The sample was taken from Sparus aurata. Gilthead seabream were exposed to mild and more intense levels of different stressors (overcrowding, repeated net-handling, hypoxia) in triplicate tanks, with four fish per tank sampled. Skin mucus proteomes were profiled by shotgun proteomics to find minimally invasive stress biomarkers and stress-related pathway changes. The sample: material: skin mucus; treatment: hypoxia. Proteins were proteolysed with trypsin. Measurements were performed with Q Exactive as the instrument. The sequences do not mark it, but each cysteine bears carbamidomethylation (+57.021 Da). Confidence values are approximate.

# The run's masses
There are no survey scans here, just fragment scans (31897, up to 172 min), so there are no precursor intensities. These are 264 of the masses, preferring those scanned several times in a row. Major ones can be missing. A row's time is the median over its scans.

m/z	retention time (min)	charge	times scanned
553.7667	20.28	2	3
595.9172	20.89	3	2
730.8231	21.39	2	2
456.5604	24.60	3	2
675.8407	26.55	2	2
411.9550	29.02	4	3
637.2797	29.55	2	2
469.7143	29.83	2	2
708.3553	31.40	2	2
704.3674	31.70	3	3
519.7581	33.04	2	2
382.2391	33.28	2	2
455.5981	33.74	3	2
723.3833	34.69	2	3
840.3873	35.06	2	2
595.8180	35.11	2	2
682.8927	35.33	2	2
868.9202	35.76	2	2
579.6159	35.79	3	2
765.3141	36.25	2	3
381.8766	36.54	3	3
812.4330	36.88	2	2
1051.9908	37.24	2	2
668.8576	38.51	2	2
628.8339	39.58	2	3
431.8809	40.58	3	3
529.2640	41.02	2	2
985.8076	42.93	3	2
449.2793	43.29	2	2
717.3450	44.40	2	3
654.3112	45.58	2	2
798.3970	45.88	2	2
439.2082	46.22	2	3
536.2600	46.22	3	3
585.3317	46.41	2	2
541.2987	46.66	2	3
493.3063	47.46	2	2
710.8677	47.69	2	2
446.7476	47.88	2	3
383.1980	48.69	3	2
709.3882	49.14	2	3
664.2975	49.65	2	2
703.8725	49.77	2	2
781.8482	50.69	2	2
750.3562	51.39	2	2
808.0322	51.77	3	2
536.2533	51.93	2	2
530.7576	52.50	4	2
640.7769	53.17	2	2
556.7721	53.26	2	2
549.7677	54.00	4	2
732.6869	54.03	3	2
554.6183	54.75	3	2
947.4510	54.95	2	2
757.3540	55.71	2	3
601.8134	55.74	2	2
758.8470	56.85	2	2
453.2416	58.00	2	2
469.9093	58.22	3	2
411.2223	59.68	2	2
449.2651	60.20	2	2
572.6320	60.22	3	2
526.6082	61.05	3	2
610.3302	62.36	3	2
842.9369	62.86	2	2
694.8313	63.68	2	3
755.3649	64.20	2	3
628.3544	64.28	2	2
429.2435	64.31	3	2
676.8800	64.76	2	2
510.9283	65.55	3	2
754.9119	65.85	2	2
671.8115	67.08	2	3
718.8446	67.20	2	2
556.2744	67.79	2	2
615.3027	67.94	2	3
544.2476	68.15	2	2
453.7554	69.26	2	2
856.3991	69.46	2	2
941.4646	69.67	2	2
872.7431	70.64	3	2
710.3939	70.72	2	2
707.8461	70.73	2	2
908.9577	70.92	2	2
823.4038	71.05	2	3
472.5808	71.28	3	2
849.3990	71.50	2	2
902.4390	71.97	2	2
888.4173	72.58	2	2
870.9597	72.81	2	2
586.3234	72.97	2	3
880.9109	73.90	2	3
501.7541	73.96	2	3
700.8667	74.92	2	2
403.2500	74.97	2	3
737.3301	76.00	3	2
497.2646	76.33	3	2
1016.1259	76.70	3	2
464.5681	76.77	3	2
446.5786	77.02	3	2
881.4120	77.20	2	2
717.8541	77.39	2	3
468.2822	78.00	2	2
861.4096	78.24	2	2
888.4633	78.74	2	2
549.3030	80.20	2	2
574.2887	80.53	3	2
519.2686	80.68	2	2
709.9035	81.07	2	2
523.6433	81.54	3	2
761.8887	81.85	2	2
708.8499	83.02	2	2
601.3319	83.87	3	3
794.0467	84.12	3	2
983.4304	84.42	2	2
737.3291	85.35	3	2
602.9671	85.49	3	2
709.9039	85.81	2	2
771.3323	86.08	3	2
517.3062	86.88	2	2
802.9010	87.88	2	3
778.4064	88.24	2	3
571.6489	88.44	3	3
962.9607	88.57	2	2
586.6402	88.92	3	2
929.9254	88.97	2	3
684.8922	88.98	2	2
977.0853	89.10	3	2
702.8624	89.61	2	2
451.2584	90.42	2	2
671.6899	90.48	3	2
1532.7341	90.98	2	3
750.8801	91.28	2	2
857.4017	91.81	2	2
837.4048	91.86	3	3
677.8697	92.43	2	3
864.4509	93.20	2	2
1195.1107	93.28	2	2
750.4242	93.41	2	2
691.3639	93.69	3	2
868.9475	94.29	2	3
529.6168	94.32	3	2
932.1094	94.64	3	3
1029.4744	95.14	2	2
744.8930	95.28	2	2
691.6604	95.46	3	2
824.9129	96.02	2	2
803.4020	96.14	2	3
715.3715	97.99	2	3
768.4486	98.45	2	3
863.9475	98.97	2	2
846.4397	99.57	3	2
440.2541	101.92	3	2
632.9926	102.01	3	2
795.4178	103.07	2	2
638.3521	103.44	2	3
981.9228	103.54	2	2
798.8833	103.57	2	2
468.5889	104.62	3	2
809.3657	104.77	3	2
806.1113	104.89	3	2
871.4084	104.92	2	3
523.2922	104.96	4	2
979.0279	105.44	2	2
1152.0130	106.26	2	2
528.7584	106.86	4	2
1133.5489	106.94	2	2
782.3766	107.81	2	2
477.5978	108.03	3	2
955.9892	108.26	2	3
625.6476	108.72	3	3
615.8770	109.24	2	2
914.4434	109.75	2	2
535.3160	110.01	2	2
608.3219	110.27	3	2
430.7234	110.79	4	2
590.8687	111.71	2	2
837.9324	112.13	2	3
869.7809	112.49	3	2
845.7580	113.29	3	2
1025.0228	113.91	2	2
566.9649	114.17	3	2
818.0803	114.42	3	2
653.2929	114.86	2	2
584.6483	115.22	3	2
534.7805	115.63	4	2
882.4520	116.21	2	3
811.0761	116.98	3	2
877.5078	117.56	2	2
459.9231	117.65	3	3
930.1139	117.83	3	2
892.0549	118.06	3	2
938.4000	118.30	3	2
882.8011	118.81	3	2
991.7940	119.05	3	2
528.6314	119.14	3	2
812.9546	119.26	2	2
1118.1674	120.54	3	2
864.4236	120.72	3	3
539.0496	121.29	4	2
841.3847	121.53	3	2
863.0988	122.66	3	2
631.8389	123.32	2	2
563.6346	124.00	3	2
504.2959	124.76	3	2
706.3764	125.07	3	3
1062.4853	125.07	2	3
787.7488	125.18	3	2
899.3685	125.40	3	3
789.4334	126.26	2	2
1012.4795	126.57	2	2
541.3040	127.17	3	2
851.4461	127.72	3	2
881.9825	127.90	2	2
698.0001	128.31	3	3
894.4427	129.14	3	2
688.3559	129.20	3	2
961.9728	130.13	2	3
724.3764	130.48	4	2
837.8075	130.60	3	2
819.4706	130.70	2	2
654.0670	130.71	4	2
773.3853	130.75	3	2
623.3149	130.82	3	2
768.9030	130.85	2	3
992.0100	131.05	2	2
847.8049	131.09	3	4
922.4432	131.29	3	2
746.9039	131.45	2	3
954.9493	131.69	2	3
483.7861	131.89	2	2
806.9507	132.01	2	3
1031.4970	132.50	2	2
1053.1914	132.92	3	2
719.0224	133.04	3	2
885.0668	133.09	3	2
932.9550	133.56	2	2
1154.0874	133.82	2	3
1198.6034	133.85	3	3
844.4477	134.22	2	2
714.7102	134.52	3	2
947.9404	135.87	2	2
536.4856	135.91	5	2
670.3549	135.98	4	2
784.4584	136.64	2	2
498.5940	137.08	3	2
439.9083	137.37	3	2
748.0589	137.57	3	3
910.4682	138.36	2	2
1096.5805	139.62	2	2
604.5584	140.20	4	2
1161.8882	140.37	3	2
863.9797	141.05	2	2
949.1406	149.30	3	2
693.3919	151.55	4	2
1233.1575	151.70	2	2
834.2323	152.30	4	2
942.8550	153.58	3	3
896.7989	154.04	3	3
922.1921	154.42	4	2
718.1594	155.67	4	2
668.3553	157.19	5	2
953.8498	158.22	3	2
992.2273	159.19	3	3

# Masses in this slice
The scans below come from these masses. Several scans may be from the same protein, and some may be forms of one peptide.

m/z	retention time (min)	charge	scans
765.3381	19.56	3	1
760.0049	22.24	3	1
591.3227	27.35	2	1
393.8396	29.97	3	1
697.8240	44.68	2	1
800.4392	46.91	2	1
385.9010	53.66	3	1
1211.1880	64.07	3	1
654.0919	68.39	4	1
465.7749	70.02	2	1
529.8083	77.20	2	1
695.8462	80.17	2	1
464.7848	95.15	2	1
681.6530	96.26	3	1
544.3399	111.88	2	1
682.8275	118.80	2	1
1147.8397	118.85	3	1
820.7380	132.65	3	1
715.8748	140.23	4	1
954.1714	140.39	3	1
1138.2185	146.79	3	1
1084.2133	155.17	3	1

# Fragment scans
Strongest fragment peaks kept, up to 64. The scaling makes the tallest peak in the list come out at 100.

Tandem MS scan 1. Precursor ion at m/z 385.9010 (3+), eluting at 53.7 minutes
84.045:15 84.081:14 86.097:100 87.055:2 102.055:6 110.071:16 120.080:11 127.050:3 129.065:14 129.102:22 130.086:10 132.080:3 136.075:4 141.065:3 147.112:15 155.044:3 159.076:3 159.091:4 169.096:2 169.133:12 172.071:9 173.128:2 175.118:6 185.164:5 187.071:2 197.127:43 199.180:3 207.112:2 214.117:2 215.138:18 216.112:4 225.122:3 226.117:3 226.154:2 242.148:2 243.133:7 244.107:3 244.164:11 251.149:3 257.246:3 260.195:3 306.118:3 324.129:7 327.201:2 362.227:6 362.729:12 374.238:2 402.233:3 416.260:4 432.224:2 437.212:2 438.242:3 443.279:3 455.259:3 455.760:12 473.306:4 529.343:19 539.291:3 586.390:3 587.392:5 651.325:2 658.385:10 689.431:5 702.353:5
Call: GNVPVFGIKPK - highly likely, 85%; alternatively ELNGRLNVLK - less likely, 5%
The fragments do not clearly separate these candidates.
Ions assigned for the first candidate: 84.08 immonium K-NH3 | 86.10 immonium L/I | 87.06 immonium N | 120.08 immonium F | 129.10 y1-H2O | 130.09 y1-NH3 | 147.11 y1 | 155.04 b2-NH3 | 172.07 b2 | 226.15 y2-H2O | 244.16 y2 | 443.28 y8²⁺ | 689.43 y6

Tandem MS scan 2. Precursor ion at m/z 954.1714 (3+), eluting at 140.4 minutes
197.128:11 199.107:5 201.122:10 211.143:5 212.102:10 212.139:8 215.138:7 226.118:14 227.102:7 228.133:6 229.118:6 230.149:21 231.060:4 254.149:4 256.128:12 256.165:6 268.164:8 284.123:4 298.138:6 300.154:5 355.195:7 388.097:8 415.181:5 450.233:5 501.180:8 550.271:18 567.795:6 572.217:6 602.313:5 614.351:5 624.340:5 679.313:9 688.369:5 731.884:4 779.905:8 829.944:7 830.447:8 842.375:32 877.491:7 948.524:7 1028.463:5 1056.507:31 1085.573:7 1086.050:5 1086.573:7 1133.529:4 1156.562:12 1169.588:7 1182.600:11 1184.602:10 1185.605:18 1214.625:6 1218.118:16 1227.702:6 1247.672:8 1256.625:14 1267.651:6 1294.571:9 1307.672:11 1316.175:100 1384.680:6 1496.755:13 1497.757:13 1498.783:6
Call: TKPVAGNLRPEEALQSLTIYEGNFGR - highly likely, 90%
Ions assigned: 197.13 PV internal | 199.11 PE-CO internal | 201.12 SL internal | 212.14 b2-H2O | 215.14 LT internal | 227.10 PE internal | 228.13 NL internal | 230.15 b2 | 268.16 PVA internal | 550.27 y5 | 679.31 y6 | 842.38 y7 | 1056.51 y9 | 1169.59 y10 | 1182.60 y21²⁺ | 1218.12 y22²⁺ | 1256.63 y11 | 1267.65 y23²⁺ | 1307.67 y24-NH3²⁺ | 1316.18 y24²⁺ | 1384.68 y12 | 1497.76 y13

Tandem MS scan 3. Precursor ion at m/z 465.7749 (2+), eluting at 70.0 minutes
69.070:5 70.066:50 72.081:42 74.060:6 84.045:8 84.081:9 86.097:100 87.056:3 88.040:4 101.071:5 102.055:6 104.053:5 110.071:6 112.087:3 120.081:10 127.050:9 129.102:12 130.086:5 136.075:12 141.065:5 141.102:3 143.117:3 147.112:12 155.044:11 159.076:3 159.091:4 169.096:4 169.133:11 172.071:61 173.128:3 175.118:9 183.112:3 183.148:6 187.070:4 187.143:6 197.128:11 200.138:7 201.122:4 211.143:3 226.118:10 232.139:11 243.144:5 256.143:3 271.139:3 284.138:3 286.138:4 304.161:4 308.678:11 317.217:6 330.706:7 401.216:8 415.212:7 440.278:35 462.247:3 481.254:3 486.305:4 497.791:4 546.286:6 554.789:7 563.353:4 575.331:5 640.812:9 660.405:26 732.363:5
Against scan 1, the neutral mass is about 225.15 Da lighter. Shared peaks include scan 1's b2 and y1. Moved by the same mass, divided by the ion's charge: scan 1's y8²⁺ to 330.71 (y6²⁺ here).
Call: GNVPVFGIK - highly likely, 95%
Ions assigned: 70.07 immonium P | 72.08 immonium V | 84.08 immonium K-NH3 | 86.10 immonium L/I | 87.06 immonium N | 120.08 immonium F | 129.10 y1-H2O | 130.09 y1-NH3 | 147.11 y1 | 155.04 b2-NH3 | 169.13 VP-CO internal | 172.07 b2 | 197.13 VP internal | 243.14 a3 | 271.14 b3 | 317.22 y3 | 330.71 y6²⁺ | 401.22 PVFG internal | 563.35 y5 | 660.41 y6

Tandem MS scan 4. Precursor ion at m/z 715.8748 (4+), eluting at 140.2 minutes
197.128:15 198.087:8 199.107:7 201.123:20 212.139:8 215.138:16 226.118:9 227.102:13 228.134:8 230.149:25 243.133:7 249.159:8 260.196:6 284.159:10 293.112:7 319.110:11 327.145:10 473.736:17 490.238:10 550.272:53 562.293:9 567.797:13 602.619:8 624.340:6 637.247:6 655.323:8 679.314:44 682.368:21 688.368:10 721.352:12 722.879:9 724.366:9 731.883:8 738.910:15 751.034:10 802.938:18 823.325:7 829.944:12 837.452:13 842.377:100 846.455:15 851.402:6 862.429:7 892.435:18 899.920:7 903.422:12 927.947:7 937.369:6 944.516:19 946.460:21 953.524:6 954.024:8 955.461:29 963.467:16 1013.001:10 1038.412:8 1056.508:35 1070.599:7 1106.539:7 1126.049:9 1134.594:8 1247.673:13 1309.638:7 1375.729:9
Same neutral mass as scan 2, at another charge and at about the same time. Recurring here: scan 2's b2, y5, y6, y7 and y9.
Call: TKPVAGNLRPEEALQSLTIYEGNFGR - highly likely, 90%
Ions assigned: 197.13 PV internal | 199.11 PE-CO internal | 201.12 SL internal | 212.14 b2-H2O | 215.14 LT internal | 227.10 PE internal | 228.13 NL internal | 230.15 b2 | 249.16 b5²⁺ | 293.11 YE internal | 550.27 y5 | 679.31 y6 | 682.37 b13²⁺ | 738.91 b14²⁺ | 802.94 b15²⁺ | 837.45 b16-H2O²⁺ | 842.38 y7 | 846.46 b16²⁺ | 944.52 b18-H2O²⁺ | 953.52 b18²⁺ | 954.02 b18²⁺ M+1 | 955.46 y8 | 1056.51 y9

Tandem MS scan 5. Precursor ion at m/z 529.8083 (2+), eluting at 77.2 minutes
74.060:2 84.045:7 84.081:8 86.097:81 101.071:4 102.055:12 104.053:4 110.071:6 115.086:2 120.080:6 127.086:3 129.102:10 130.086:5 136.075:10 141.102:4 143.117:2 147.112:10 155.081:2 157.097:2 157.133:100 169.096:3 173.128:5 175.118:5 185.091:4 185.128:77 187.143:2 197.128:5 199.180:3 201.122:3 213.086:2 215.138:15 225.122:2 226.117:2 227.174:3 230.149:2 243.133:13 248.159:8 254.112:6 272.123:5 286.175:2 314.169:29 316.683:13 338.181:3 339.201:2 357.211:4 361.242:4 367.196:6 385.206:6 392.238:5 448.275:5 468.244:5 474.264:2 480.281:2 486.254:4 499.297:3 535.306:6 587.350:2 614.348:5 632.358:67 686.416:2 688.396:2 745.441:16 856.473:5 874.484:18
Call: ALELPSSLTK - almost certain, 99%
Ions assigned: 74.06 immonium T | 84.05 immonium E-H2O | 84.08 immonium K-NH3 | 86.10 immonium L/I | 102.06 immonium E | 129.10 y1-H2O | 130.09 y1-NH3 | 147.11 y1 | 157.10 PS-CO internal | 157.13 a2 | 173.13 SL-CO internal | 185.09 PS internal | 185.13 b2 | 187.14 LT-CO internal | 197.13 LT-H2O internal | 201.12 SL internal | 215.14 LT internal | 225.12 LE-H2O internal | 230.15 y2-H2O | 243.13 LE internal | 248.16 y2 | 254.11 PSS-H2O internal | 272.12 PSS internal | 286.18 a3 | 314.17 b3 | 316.68 y6²⁺ | 361.24 y3 | 385.21 LPSS internal | 448.28 y4 | 486.25 PSSLT internal | 535.31 y5 | 614.35 y6-H2O | 632.36 y6 | 745.44 y7 | 856.47 y8-H2O | 874.48 y8

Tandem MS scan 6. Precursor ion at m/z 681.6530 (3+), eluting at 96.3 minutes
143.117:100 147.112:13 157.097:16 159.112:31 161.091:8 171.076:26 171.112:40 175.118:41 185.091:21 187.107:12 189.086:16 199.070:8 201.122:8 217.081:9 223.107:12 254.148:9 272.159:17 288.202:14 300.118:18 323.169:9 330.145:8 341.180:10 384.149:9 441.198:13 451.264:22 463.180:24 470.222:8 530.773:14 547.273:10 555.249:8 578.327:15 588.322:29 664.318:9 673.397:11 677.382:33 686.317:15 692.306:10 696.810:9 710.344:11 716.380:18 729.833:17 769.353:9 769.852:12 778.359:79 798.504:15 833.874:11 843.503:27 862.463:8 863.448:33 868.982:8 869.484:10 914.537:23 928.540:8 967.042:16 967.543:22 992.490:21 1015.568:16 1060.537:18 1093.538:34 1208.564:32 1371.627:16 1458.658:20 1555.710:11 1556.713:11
Call: GITSEPSYDTEFQHYLR - almost certain, 99%
Ions assigned: 143.12 a2 | 157.10 PS-CO internal | 161.09 TS-CO internal | 171.08 TS-H2O internal | 171.11 b2 | 175.12 y1 | 185.09 PS internal | 189.09 TS internal | 199.07 SE-H2O internal | 217.08 SE internal | 254.15 b3-H2O | 272.16 b3 | 288.20 y2 | 341.18 b4-H2O | 451.26 y3 | 463.18 PSYD internal | 470.22 b5-H2O | 547.27 y8²⁺ | 588.32 y4 | 686.32 y10²⁺ | 716.38 y5 | 729.83 y11²⁺ | 769.35 y12-H2O²⁺ | 769.85 y12-NH3²⁺ | 778.36 y12²⁺ | 833.87 y13-H2O²⁺ | 863.45 y6 | 992.49 y7 | 1093.54 y8 | 1208.56 y9 | 1371.63 y10 | 1458.66 y11 | 1555.71 y12 | 1556.71 y12 M+1

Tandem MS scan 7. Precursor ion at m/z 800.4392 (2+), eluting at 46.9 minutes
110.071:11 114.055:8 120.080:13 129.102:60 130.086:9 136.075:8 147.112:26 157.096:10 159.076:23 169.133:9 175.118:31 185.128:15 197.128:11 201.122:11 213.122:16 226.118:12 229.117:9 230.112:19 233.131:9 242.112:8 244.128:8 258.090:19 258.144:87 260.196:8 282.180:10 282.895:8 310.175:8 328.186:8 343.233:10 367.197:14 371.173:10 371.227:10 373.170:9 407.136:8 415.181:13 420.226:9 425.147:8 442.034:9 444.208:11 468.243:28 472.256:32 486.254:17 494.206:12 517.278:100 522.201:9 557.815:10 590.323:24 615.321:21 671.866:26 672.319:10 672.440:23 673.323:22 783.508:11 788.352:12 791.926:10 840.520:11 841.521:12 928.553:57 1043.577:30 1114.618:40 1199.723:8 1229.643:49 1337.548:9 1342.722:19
Call: TGVIDADKPISTQVR - almost certain, 99%
Ions assigned: 129.10 GV-CO internal | 157.10 GV internal | 159.08 b2 | 175.12 y1 | 201.12 IS internal | 229.12 ID internal | 230.11 TQ internal | 244.13 DK internal | 258.14 b3 | 328.19 VID internal | 343.23 a4 | 371.23 b4 | 415.18 IDAD internal | 468.24 b5-H2O | 486.25 b5 | 557.82 y10²⁺ | 590.32 y5 | 615.32 y11²⁺ | 671.87 y12²⁺ | 672.32 b7 | 791.93 precursor-NH3²⁺ | 928.55 y8 | 1043.58 y9 | 1114.62 y10 | 1229.64 y11 | 1342.72 y12

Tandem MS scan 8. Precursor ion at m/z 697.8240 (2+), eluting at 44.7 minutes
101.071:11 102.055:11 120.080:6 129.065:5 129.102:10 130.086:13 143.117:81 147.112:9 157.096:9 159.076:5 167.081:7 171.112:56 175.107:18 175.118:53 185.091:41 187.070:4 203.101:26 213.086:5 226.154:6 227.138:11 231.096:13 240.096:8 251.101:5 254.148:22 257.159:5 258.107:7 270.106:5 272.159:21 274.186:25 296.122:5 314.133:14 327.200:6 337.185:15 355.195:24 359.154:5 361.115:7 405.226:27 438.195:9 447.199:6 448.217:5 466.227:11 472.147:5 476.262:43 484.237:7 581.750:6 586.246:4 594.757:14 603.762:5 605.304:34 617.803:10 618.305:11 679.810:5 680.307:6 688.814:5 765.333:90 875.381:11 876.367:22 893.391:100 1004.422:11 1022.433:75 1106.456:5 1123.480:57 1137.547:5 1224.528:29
Call: GLTTEQCEAMVR - almost certain, 99%
Ions assigned: 101.07 immonium Q | 102.06 immonium E | 143.12 a2 | 171.11 b2 | 175.11 TT-CO internal | 175.12 y1 | 185.09 TT-H2O internal | 203.10 TT internal | 213.09 TE-H2O internal | 231.10 TE internal | 240.10 EQ-H2O internal | 254.15 b3-H2O | 257.16 y2-NH3 | 258.11 EQ internal | 272.16 b3 | 274.19 y2 | 355.20 b4-H2O | 359.15 TEQ internal | 361.12 CEA internal | 405.23 y3 | 438.20 y7-H2O²⁺ | 447.20 y7²⁺ | 476.26 y4 | 484.24 b5-H2O | 603.76 y10-H2O²⁺ | 605.30 y5 | 688.81 precursor-H2O²⁺ | 765.33 y6 | 875.38 y7-H2O | 876.37 y7-NH3 | 893.39 y7 | 1004.42 y8-H2O | 1022.43 y8 | 1106.46 y9-NH3 | 1123.48 y9 | 1224.53 y10

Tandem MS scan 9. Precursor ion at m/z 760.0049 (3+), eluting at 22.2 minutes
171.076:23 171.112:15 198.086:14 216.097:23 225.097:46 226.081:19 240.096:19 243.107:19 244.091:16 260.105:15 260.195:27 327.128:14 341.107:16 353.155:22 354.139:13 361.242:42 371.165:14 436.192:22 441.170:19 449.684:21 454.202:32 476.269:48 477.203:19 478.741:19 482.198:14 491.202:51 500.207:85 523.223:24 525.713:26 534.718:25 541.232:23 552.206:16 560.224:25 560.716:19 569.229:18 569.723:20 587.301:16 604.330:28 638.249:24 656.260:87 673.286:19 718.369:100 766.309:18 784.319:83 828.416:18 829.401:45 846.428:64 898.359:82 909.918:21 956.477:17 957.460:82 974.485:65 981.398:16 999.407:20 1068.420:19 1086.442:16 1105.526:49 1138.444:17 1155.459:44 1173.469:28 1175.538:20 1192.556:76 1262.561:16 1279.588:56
Call: HSQTSDQNTSSMQQNQDTLK - almost certain, 99%
Ions assigned: 198.09 SQ-H2O internal | 216.10 SQ internal | 225.10 b2 | 243.11 QN internal | 244.09 DQ internal | 260.11 MQ internal | 260.20 y2 | 353.16 b3 | 361.24 y3 | 371.17 QQN internal | 436.19 b4-H2O | 441.17 b8-NH3²⁺ | 449.68 b8²⁺ | 454.20 b4 | 476.27 y4 | 478.74 y8-H2O²⁺ | 491.20 b9-H2O²⁺ | 500.21 b9²⁺ | 523.22 b5-H2O | 534.72 b10-H2O²⁺ | 541.23 b5 | 587.30 y5-NH3 | 604.33 y5 | 638.25 b6-H2O | 656.26 b6 | 718.37 y6 | 766.31 b7-H2O | 784.32 b7 | 828.42 y7-H2O | 829.40 y7-NH3 | 846.43 y7 | 898.36 b8 | 956.48 y8-H2O | 957.46 y8-NH3 | 974.49 y8 | 981.40 b9-H2O | 999.41 b9 | 1068.42 b10-H2O | 1086.44 b10 | 1105.53 y9 | 1155.46 b11-H2O | 1173.47 b11 | 1175.54 y10-NH3 | 1192.56 y10 | 1262.56 y11-NH3 | 1279.59 y11

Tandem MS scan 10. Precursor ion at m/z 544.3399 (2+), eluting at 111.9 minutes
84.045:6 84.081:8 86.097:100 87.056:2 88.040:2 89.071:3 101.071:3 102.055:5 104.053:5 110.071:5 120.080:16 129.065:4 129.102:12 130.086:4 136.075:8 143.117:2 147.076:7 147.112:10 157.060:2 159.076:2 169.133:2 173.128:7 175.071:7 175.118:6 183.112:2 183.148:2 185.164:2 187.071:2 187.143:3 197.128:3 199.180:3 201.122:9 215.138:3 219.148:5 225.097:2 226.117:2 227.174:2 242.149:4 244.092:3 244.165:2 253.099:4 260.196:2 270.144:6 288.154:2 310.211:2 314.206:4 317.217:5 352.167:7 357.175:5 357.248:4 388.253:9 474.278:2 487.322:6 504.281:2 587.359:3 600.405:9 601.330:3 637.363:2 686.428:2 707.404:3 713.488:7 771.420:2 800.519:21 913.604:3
Call: SSISLLVAGLK - almost certain, 99%
Ions assigned: 84.08 immonium K-NH3 | 86.10 immonium L/I | 101.07 AG-CO internal | 129.07 AG internal | 129.10 y1-H2O | 130.09 y1-NH3 | 147.08 a2 | 147.11 y1 | 157.06 b2-H2O | 173.13 SI-CO internal | 175.07 b2 | 183.11 SI-H2O internal | 199.18 LL-CO internal | 201.12 SI internal | 227.17 LL internal | 242.15 AGL internal | 244.17 y5²⁺ | 260.20 y2 | 270.14 b3-H2O | 288.15 b3 | 314.21 ISL internal | 317.22 y3 | 357.18 b4-H2O | 357.25 y7²⁺ | 388.25 y4 | 487.32 y5 | 600.41 y6 | 713.49 y7 | 800.52 y8 | 913.60 y9

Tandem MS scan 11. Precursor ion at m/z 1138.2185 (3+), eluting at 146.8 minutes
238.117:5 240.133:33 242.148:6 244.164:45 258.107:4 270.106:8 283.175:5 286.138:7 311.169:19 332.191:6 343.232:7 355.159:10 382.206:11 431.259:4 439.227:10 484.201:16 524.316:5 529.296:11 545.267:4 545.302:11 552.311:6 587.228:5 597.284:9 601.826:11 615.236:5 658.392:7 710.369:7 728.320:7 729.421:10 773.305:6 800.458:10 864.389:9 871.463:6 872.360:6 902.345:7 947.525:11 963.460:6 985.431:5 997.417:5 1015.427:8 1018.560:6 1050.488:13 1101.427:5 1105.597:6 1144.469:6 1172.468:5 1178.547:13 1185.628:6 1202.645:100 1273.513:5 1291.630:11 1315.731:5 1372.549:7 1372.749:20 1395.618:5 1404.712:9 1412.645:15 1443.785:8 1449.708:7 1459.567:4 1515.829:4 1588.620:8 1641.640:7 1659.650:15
Call: GEVVDENEIAENLPEQEILIQSVCETMVPK - highly likely, 90%
Ions assigned: 244.16 y2 | 286.14 b3 | 343.23 y3 | 355.16 PEQ internal | 484.20 PEQE internal | 597.28 PEQEI internal | 710.37 PEQEIL internal | 864.39 y7 | 872.36 b8 | 963.46 y8 | 985.43 b9 | 1050.49 y9 | 1178.55 y10 | 1291.63 y11 | 1395.62 b13-NH3 | 1404.71 y12 | 1412.65 b13
Likely co-fragmented peptide: DTAPDSWELEEDAEAPAAAAGLPSAFAALNVNAK, 3+, precursor 1138.21. Ions: 332.19 y3 | 431.26 y4 | 545.30 y5 | 587.23 b6 | 729.42 y7 | 773.31 b7 | 800.46 y8 | 902.35 b8 | 947.53 y9 | 1015.43 b9 | 1018.56 y10 | 1105.60 y11 | 1144.47 b10 | 1202.65 y12 | 1273.51 b11 | 1315.73 y13 | 1372.75 y14 | 1443.79 y15 | 1459.57 b13 | 1588.62 b14 | 1659.65 b15

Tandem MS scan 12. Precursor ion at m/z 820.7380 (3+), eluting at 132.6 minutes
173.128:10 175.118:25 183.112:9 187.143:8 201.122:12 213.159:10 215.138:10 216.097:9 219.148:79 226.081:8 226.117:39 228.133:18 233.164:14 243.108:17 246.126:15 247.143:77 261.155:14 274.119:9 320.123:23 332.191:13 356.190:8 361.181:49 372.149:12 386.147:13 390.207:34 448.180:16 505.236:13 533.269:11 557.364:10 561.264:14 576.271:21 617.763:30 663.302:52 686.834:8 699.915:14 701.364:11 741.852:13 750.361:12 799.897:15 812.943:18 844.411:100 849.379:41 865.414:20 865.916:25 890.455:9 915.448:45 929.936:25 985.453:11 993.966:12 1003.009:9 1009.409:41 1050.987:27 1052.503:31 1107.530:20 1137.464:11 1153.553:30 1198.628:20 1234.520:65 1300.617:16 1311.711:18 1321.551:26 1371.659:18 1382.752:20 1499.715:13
Call: VFLNQEMVQAFTHAPATVDGER - almost certain, 99%
Ions assigned: 173.13 TV-CO internal | 175.12 y1 | 183.11 TV-H2O internal | 201.12 TV internal | 219.15 a2 | 228.13 LN internal | 243.11 NQ internal | 247.14 b2 | 356.19 LNQ internal | 361.18 y3 | 372.15 NQE internal | 741.85 y14-NH3²⁺ | 750.36 y14²⁺ | 799.90 y15²⁺ | 844.41 y8 | 865.41 y16²⁺ | 865.92 y16²⁺ M+1 | 915.45 y9 | 929.94 y17²⁺ | 985.45 y18-NH3²⁺ | 993.97 y18²⁺ | 1050.99 y19²⁺ | 1052.50 y10 | 1107.53 y20²⁺ | 1153.55 y11 | 1300.62 y12 | 1371.66 y13 | 1499.72 y14

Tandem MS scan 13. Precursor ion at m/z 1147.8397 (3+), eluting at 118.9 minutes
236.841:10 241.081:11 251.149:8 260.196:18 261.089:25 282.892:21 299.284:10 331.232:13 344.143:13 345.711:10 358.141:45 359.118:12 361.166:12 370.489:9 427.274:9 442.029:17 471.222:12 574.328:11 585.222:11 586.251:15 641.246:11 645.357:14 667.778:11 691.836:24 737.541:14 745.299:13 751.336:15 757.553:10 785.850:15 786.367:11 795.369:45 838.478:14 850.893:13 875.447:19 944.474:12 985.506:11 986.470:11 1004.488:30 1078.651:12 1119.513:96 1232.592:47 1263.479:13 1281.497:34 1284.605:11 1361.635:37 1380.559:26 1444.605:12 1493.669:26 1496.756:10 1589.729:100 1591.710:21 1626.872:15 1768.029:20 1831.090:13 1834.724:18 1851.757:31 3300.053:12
Call: EMFEEDKQEDVLDDQPMEIDEETNEAALK at M+1 - highly likely, 90%
Ions assigned: 260.20 y2 | 261.09 b2 | 331.23 y3 | 344.14 EDV internal | 358.14 PME internal | 359.12 DDQ internal | 471.22 PMEI internal | 586.25 PMEID internal | 641.25 b10²⁺ | 645.36 y6 | 786.37 y14-H2O²⁺ | 795.37 y14²⁺ | 850.89 y15-NH3²⁺ | 875.45 y8 | 986.47 y9-H2O | 1004.49 y9 | 1119.51 y10 | 1232.59 y11 | 1263.48 b10-H2O | 1281.50 b10 | 1361.64 y12 | 1380.56 b11 | 1589.73 y14 | 1834.72 b15-NH3 | 1851.76 b15

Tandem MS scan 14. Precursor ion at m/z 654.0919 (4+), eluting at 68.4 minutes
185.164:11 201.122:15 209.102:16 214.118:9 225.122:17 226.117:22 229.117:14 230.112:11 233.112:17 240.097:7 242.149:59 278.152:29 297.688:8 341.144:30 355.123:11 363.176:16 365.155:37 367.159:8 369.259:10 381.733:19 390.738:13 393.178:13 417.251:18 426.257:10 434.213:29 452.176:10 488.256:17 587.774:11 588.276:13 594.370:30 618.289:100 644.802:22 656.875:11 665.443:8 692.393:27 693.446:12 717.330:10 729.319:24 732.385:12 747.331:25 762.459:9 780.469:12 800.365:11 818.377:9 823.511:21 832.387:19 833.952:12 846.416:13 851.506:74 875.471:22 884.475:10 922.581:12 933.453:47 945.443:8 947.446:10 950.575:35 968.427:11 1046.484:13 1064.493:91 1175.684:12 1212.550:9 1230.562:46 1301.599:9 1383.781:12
Call: VLRPQVSAVPQHAPGETVEPQDMK - almost certain, 99%
Ions assigned: 185.16 a2 | 201.12 TV internal | 209.10 HA internal | 226.12 PQ internal | 229.12 VE internal | 278.15 y2 | 297.69 b5²⁺ | 341.14 PQD internal | 363.18 PQH internal | 369.26 b3 | 381.73 b7-H2O²⁺ | 390.74 b7²⁺ | 393.18 y3 | 417.25 b8-H2O²⁺ | 426.26 b8²⁺ | 434.21 PQHA internal | 594.37 b5 | 618.29 y5 | 656.88 b12²⁺ | 692.39 b13²⁺ | 729.32 y6-H2O | 747.33 y6 | 762.46 b7-H2O | 780.47 b7 | 823.51 a8 | 832.39 y15²⁺ | 833.95 b16²⁺ | 851.51 b8 | 875.47 b17-H2O²⁺ | 884.48 b17²⁺ | 922.58 a9 | 947.45 y8 | 950.58 b9 | 1175.68 b11 | 1212.55 y11-H2O | 1230.56 y11 | 1301.60 y12 | 1383.78 b13
Likely co-fragmented peptide: IQMSNLMNQAR, 2+, precursor 653.32. Ions: 242.15 b2 | 488.26 y4 | 846.42 y7 | 933.45 y8 | 1064.49 y9

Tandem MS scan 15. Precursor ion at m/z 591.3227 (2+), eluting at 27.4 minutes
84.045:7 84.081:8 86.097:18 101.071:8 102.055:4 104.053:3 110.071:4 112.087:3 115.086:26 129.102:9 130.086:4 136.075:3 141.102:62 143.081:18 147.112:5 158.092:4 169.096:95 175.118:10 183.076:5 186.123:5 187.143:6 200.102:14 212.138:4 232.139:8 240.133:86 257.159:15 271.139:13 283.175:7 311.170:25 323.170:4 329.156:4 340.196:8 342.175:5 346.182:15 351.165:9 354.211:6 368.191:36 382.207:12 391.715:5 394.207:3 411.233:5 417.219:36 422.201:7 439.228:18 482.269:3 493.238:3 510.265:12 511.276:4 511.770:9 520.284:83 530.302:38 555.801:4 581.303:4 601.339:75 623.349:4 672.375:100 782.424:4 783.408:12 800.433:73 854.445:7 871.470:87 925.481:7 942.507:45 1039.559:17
Call: TLMALSIYGGR - about even, 60%; alternatively AAPAPAPAVFNR - less likely, 10%
The fragments do not clearly separate these candidates.
Ions assigned for the first candidate: 86.10 immonium L/I | 104.05 immonium M | 112.09 immonium R-NH3 | 136.08 immonium Y | 158.09 y1-NH3 | 175.12 y1 | 187.14 a2 | 232.14 y2 | 346.18 b3 | 417.22 b4 | 530.30 b5

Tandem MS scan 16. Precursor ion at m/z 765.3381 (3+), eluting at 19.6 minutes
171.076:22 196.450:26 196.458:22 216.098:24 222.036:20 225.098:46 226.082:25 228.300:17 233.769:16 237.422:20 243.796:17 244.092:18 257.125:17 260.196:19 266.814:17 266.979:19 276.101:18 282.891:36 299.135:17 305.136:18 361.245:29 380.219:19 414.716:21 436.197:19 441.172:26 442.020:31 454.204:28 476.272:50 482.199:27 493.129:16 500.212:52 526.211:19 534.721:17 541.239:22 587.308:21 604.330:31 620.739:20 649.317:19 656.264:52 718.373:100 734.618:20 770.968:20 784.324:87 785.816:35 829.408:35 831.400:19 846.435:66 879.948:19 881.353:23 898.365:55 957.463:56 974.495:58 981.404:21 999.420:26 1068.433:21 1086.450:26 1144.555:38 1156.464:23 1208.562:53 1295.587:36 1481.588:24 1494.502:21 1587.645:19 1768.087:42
Compared with scan 9, this peptide measures about 16.00 Da heavier. Shared peaks include scan 9's b10, y2, y3, y4, y5, y6, y7 and y8. Shifted by that mass: that scan's y10 to 1208.56, y11 to 1295.59.
Call: HSQTSDQNTSSM(+15.99)QQNQDTLK - almost certain, 99%
Ions assigned: 216.10 SQ internal | 225.10 b2 | 244.09 DQ internal | 257.13 QQ internal | 260.20 y2 | 276.10 M(+15.99)Q internal | 361.25 y3 | 414.72 y7-H2O²⁺ | 436.20 b4-H2O | 441.17 b8-NH3²⁺ | 454.20 b4 | 476.27 y4 | 500.21 b9²⁺ | 534.72 b10-H2O²⁺ | 541.24 b5 | 587.31 y5-NH3 | 604.33 y5 | 656.26 b6 | 718.37 y6 | 784.32 b7 | 829.41 y7-NH3 | 846.44 y7 | 898.37 b8 | 957.46 y8-NH3 | 974.50 y8 | 981.40 b9-H2O | 999.42 b9 | 1068.43 b10-H2O | 1086.45 b10 | 1144.56 y10-CH4SO | 1156.46 b11-NH3 | 1208.56 y10 | 1295.59 y11

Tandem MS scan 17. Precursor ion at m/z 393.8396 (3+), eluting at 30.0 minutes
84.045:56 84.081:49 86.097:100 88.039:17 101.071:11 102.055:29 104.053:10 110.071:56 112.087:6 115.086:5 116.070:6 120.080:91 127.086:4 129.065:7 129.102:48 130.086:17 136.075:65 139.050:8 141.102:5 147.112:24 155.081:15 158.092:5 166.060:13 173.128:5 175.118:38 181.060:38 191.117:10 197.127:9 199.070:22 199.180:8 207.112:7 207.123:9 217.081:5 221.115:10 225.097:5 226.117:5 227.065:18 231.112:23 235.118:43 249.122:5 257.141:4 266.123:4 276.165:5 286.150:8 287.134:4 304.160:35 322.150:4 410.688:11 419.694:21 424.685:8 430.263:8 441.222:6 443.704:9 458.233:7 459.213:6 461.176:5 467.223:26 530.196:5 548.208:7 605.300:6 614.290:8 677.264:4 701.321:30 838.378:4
Call: EDPHSFYER - almost certain, 99%
Ions assigned: 84.05 immonium E-H2O | 88.04 immonium D | 102.06 a1 | 110.07 immonium H | 112.09 immonium R-NH3 | 120.08 immonium F | 136.08 immonium Y | 158.09 y1-NH3 | 175.12 y1 | 207.12 PH-CO internal | 217.08 a2 | 225.10 HS internal | 227.07 b2-H2O | 235.12 PH internal | 286.15 y2-H2O | 287.13 y2-NH3 | 304.16 y2 | 322.15 PHS internal | 410.69 y6-H2O²⁺ | 419.69 y6²⁺ | 459.21 y7-H2O²⁺ | 461.18 b4-H2O | 467.22 y3 | 548.21 b5-H2O | 614.29 y4 | 701.32 y5 | 838.38 y6

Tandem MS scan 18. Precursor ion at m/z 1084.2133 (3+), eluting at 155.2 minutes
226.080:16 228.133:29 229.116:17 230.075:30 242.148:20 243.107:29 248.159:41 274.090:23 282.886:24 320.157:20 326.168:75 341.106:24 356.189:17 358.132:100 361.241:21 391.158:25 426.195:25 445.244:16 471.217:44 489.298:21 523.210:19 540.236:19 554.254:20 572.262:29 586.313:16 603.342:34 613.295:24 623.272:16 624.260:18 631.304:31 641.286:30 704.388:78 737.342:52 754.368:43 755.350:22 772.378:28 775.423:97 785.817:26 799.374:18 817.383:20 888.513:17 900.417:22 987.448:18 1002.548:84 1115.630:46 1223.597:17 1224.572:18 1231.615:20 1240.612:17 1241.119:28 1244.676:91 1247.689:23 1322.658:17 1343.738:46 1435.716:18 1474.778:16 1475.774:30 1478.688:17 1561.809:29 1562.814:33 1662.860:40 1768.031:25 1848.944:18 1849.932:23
Call: DNQLTSLPLDFGTWTSMVELNLATNQLTK - almost certain, 99%
Ions assigned: 228.13 LN internal | 229.12 LD internal | 230.08 b2 | 242.15 QL internal | 243.11 NQ internal | 248.16 y2 | 326.17 PLD internal | 341.11 b3-NH3 | 356.19 NQL internal | 358.13 b3 | 361.24 y3 | 471.22 b4 | 489.30 y4 | 554.25 b5-H2O | 572.26 b5 | 586.31 y5-NH3 | 603.34 y5 | 631.30 PLDFGT internal | 641.29 b6-H2O | 704.39 y6 | 754.37 b7-H2O | 755.35 b7-NH3 | 772.38 b7 | 775.42 y7 | 888.51 y8 | 1002.55 y9 | 1115.63 y10 | 1231.62 y22-NH3²⁺ | 1244.68 y11 | 1343.74 y12 | 1474.78 y13 | 1561.81 y14 | 1562.81 y14 M+1 | 1662.86 y15 | 1848.94 y16 | 1849.93 y16 M+1

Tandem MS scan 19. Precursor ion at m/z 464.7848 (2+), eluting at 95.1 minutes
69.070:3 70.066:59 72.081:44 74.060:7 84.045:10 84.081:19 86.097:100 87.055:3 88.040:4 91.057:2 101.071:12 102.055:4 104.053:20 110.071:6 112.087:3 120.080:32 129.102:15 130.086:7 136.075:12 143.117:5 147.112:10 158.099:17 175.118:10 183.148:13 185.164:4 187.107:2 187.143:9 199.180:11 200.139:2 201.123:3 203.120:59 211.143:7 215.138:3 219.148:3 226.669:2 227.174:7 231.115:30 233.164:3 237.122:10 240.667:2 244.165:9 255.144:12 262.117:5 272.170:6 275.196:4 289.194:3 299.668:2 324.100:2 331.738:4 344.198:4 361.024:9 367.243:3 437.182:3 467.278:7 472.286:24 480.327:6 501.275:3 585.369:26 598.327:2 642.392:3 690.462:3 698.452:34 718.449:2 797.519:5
Call: MVILSLPR - almost certain, 99%
Ions assigned: 70.07 immonium P | 72.08 immonium V | 86.10 immonium L/I | 104.05 immonium M | 112.09 immonium R-NH3 | 175.12 y1 | 183.15 LP-CO internal | 199.18 IL-CO internal | 201.12 LS internal | 203.12 a2 | 211.14 LP internal | 227.17 IL internal | 231.12 b2 | 255.14 y2-NH3 | 272.17 y2 | 344.20 b3 | 367.24 y3-H2O | 472.29 y4 | 585.37 y5 | 698.45 y6 | 797.52 y7

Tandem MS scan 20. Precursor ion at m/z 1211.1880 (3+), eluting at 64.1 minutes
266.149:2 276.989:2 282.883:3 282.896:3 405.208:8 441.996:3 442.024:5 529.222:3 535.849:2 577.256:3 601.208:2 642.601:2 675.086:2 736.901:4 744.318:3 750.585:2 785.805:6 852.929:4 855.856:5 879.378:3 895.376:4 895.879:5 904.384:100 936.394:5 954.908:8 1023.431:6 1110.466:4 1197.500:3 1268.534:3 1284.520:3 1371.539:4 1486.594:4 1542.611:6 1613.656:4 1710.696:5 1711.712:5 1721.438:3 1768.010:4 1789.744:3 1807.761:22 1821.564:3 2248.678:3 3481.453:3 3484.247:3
Call: VTDGSSVTGGGDTTSAGSWTPPAGGGSSSSSGSNTGDTER - highly likely, 90%
Ions assigned: 266.15 PPA internal | 405.21 y3 | 529.22 b6-H2O | 577.26 y5 | 855.86 y19²⁺ | 879.38 y8 | 895.38 y20-H2O²⁺ | 895.88 y20-NH3²⁺ | 904.38 y20²⁺ | 936.39 y9 | 954.91 y21²⁺ | 1023.43 y10 | 1110.47 y11 | 1197.50 y12 | 1284.52 y13 | 1371.54 y14 | 1542.61 y17 | 1613.66 y18 | 1710.70 y19 | 1711.71 y19 M+1 | 1789.74 y20-H2O | 1807.76 y20

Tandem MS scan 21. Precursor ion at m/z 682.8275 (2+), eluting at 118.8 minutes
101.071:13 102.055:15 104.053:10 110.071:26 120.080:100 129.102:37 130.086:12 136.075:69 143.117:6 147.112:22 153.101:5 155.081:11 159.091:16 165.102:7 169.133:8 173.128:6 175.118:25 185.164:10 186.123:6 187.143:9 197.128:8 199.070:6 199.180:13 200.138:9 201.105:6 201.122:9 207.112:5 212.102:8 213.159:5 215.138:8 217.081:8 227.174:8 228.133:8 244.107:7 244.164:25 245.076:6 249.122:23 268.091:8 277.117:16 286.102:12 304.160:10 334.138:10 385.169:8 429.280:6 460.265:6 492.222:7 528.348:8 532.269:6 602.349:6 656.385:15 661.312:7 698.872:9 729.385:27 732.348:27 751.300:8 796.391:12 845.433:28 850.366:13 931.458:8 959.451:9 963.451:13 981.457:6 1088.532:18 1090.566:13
Call: FEGWLAEVEER - almost certain, 99%
Ions assigned: 102.06 immonium E | 120.08 immonium F | 159.09 immonium W | 175.12 y1 | 249.12 a2 | 277.12 b2 | 304.16 y2 | 334.14 b3 | 532.27 y4 | 661.31 y5 | 732.35 y6 | 845.43 y7 | 1088.53 y9

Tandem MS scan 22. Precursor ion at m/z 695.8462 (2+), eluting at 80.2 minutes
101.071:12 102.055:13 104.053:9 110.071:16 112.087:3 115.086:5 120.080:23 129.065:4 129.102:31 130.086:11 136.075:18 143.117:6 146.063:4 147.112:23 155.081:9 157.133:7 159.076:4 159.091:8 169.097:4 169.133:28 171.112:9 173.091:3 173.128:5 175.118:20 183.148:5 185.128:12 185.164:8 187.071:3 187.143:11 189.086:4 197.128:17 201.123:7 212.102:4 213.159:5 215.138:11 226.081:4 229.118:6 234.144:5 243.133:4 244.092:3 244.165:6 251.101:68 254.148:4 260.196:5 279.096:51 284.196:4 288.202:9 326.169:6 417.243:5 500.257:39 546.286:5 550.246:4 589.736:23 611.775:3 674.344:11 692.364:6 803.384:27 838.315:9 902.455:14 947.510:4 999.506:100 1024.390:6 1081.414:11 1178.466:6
Call: DYIPVEQEELR - almost certain, 99%
Ions assigned: 101.07 immonium Q | 102.06 immonium E | 112.09 immonium R-NH3 | 136.08 immonium Y | 169.13 PV-CO internal | 175.12 y1 | 197.13 PV internal | 201.12 VE-CO internal | 215.14 EL-CO internal | 229.12 VE internal | 243.13 EL internal | 251.10 a2 | 279.10 b2 | 288.20 y2 | 326.17 PVE internal | 417.24 y3 | 500.26 y8²⁺ | 546.29 y4 | 674.34 y5 | 803.38 y6 | 902.46 y7 | 999.51 y8

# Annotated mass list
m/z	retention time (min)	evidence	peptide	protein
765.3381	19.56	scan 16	HSQTSDQNTSSM(+15.99)QQNQDTLK	B30.2/SPRY domain-containing protein (A0A671VHW8)
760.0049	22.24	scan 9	HSQTSDQNTSSMQQNQDTLK	B30.2/SPRY domain-containing protein (A0A671VHW8)
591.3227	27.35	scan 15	TLMALSIYGGR (uncertain)	DYNC1H1, if the peptide is right
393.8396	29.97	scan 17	EDPHSFYER	DYNC1H1
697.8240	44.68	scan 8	GLTTEQCEAMVR	DYNC1H1
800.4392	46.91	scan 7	TGVIDADKPISTQVR	DYNC1H1
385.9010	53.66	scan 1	GNVPVFGIKPK	B30.2/SPRY domain-containing protein (A0A671VHW8)
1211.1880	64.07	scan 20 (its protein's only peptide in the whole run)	VTDGSSVTGGGDTTSAGSWTPPAGGGSSSSSGSNTGDTER	Sushi domain-containing protein (A0A671UK80) (rests on one peptide)
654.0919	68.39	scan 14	VLRPQVSAVPQHAPGETVEPQDMK	DYNC1H1
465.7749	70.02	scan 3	GNVPVFGIK	B30.2/SPRY domain-containing protein (A0A671VHW8)
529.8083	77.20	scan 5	ALELPSSLTK	SNRPB2
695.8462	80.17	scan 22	DYIPVEQEELR	DYNC1H1
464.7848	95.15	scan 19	MVILSLPR	DYNC1H1
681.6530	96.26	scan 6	GITSEPSYDTEFQHYLR	DYNC1H1
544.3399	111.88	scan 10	SSISLLVAGLK	DYNC1H1
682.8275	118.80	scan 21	FEGWLAEVEER	FNBP1
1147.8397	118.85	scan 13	EMFEEDKQEDVLDDQPMEIDEETNEAALK at M+1	B30.2/SPRY domain-containing protein (A0A671VHW8)
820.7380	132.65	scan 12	VFLNQEMVQAFTHAPATVDGER	AHSA1
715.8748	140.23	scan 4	TKPVAGNLRPEEALQSLTIYEGNFGR	DYNC1H1
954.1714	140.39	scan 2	TKPVAGNLRPEEALQSLTIYEGNFGR	DYNC1H1
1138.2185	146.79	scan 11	GEVVDENEIAENLPEQEILIQSVCETMVPK	DYNC1H1
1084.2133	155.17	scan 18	DNQLTSLPLDFGTWTSMVELNLATNQLTK	SHOC2

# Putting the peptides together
- Scans 1, 3, 9, 13 and 16: 4 peptides of B30.2/SPRY domain-containing protein (LOC115567153, A0A671VHW8). These scans cover residues 75-85, 128-147 and 180-208 of its 1193 residues.
- Scans 2, 4, 6, 7, 8, 10, 11, 14, 17, 19 and 22: 10 peptides of Cytoplasmic dynein 1 heavy chain 1 (DYNC1H1, A0A671V6I0). These scans cover residues 120-134, 481-504, 797-807, 989-996, 1262-1287, 2116-2145, 2876-2886, 3890-3906, 3922-3933 and 4624-4632 of its 4640 residues. Scan 15 may belong here too.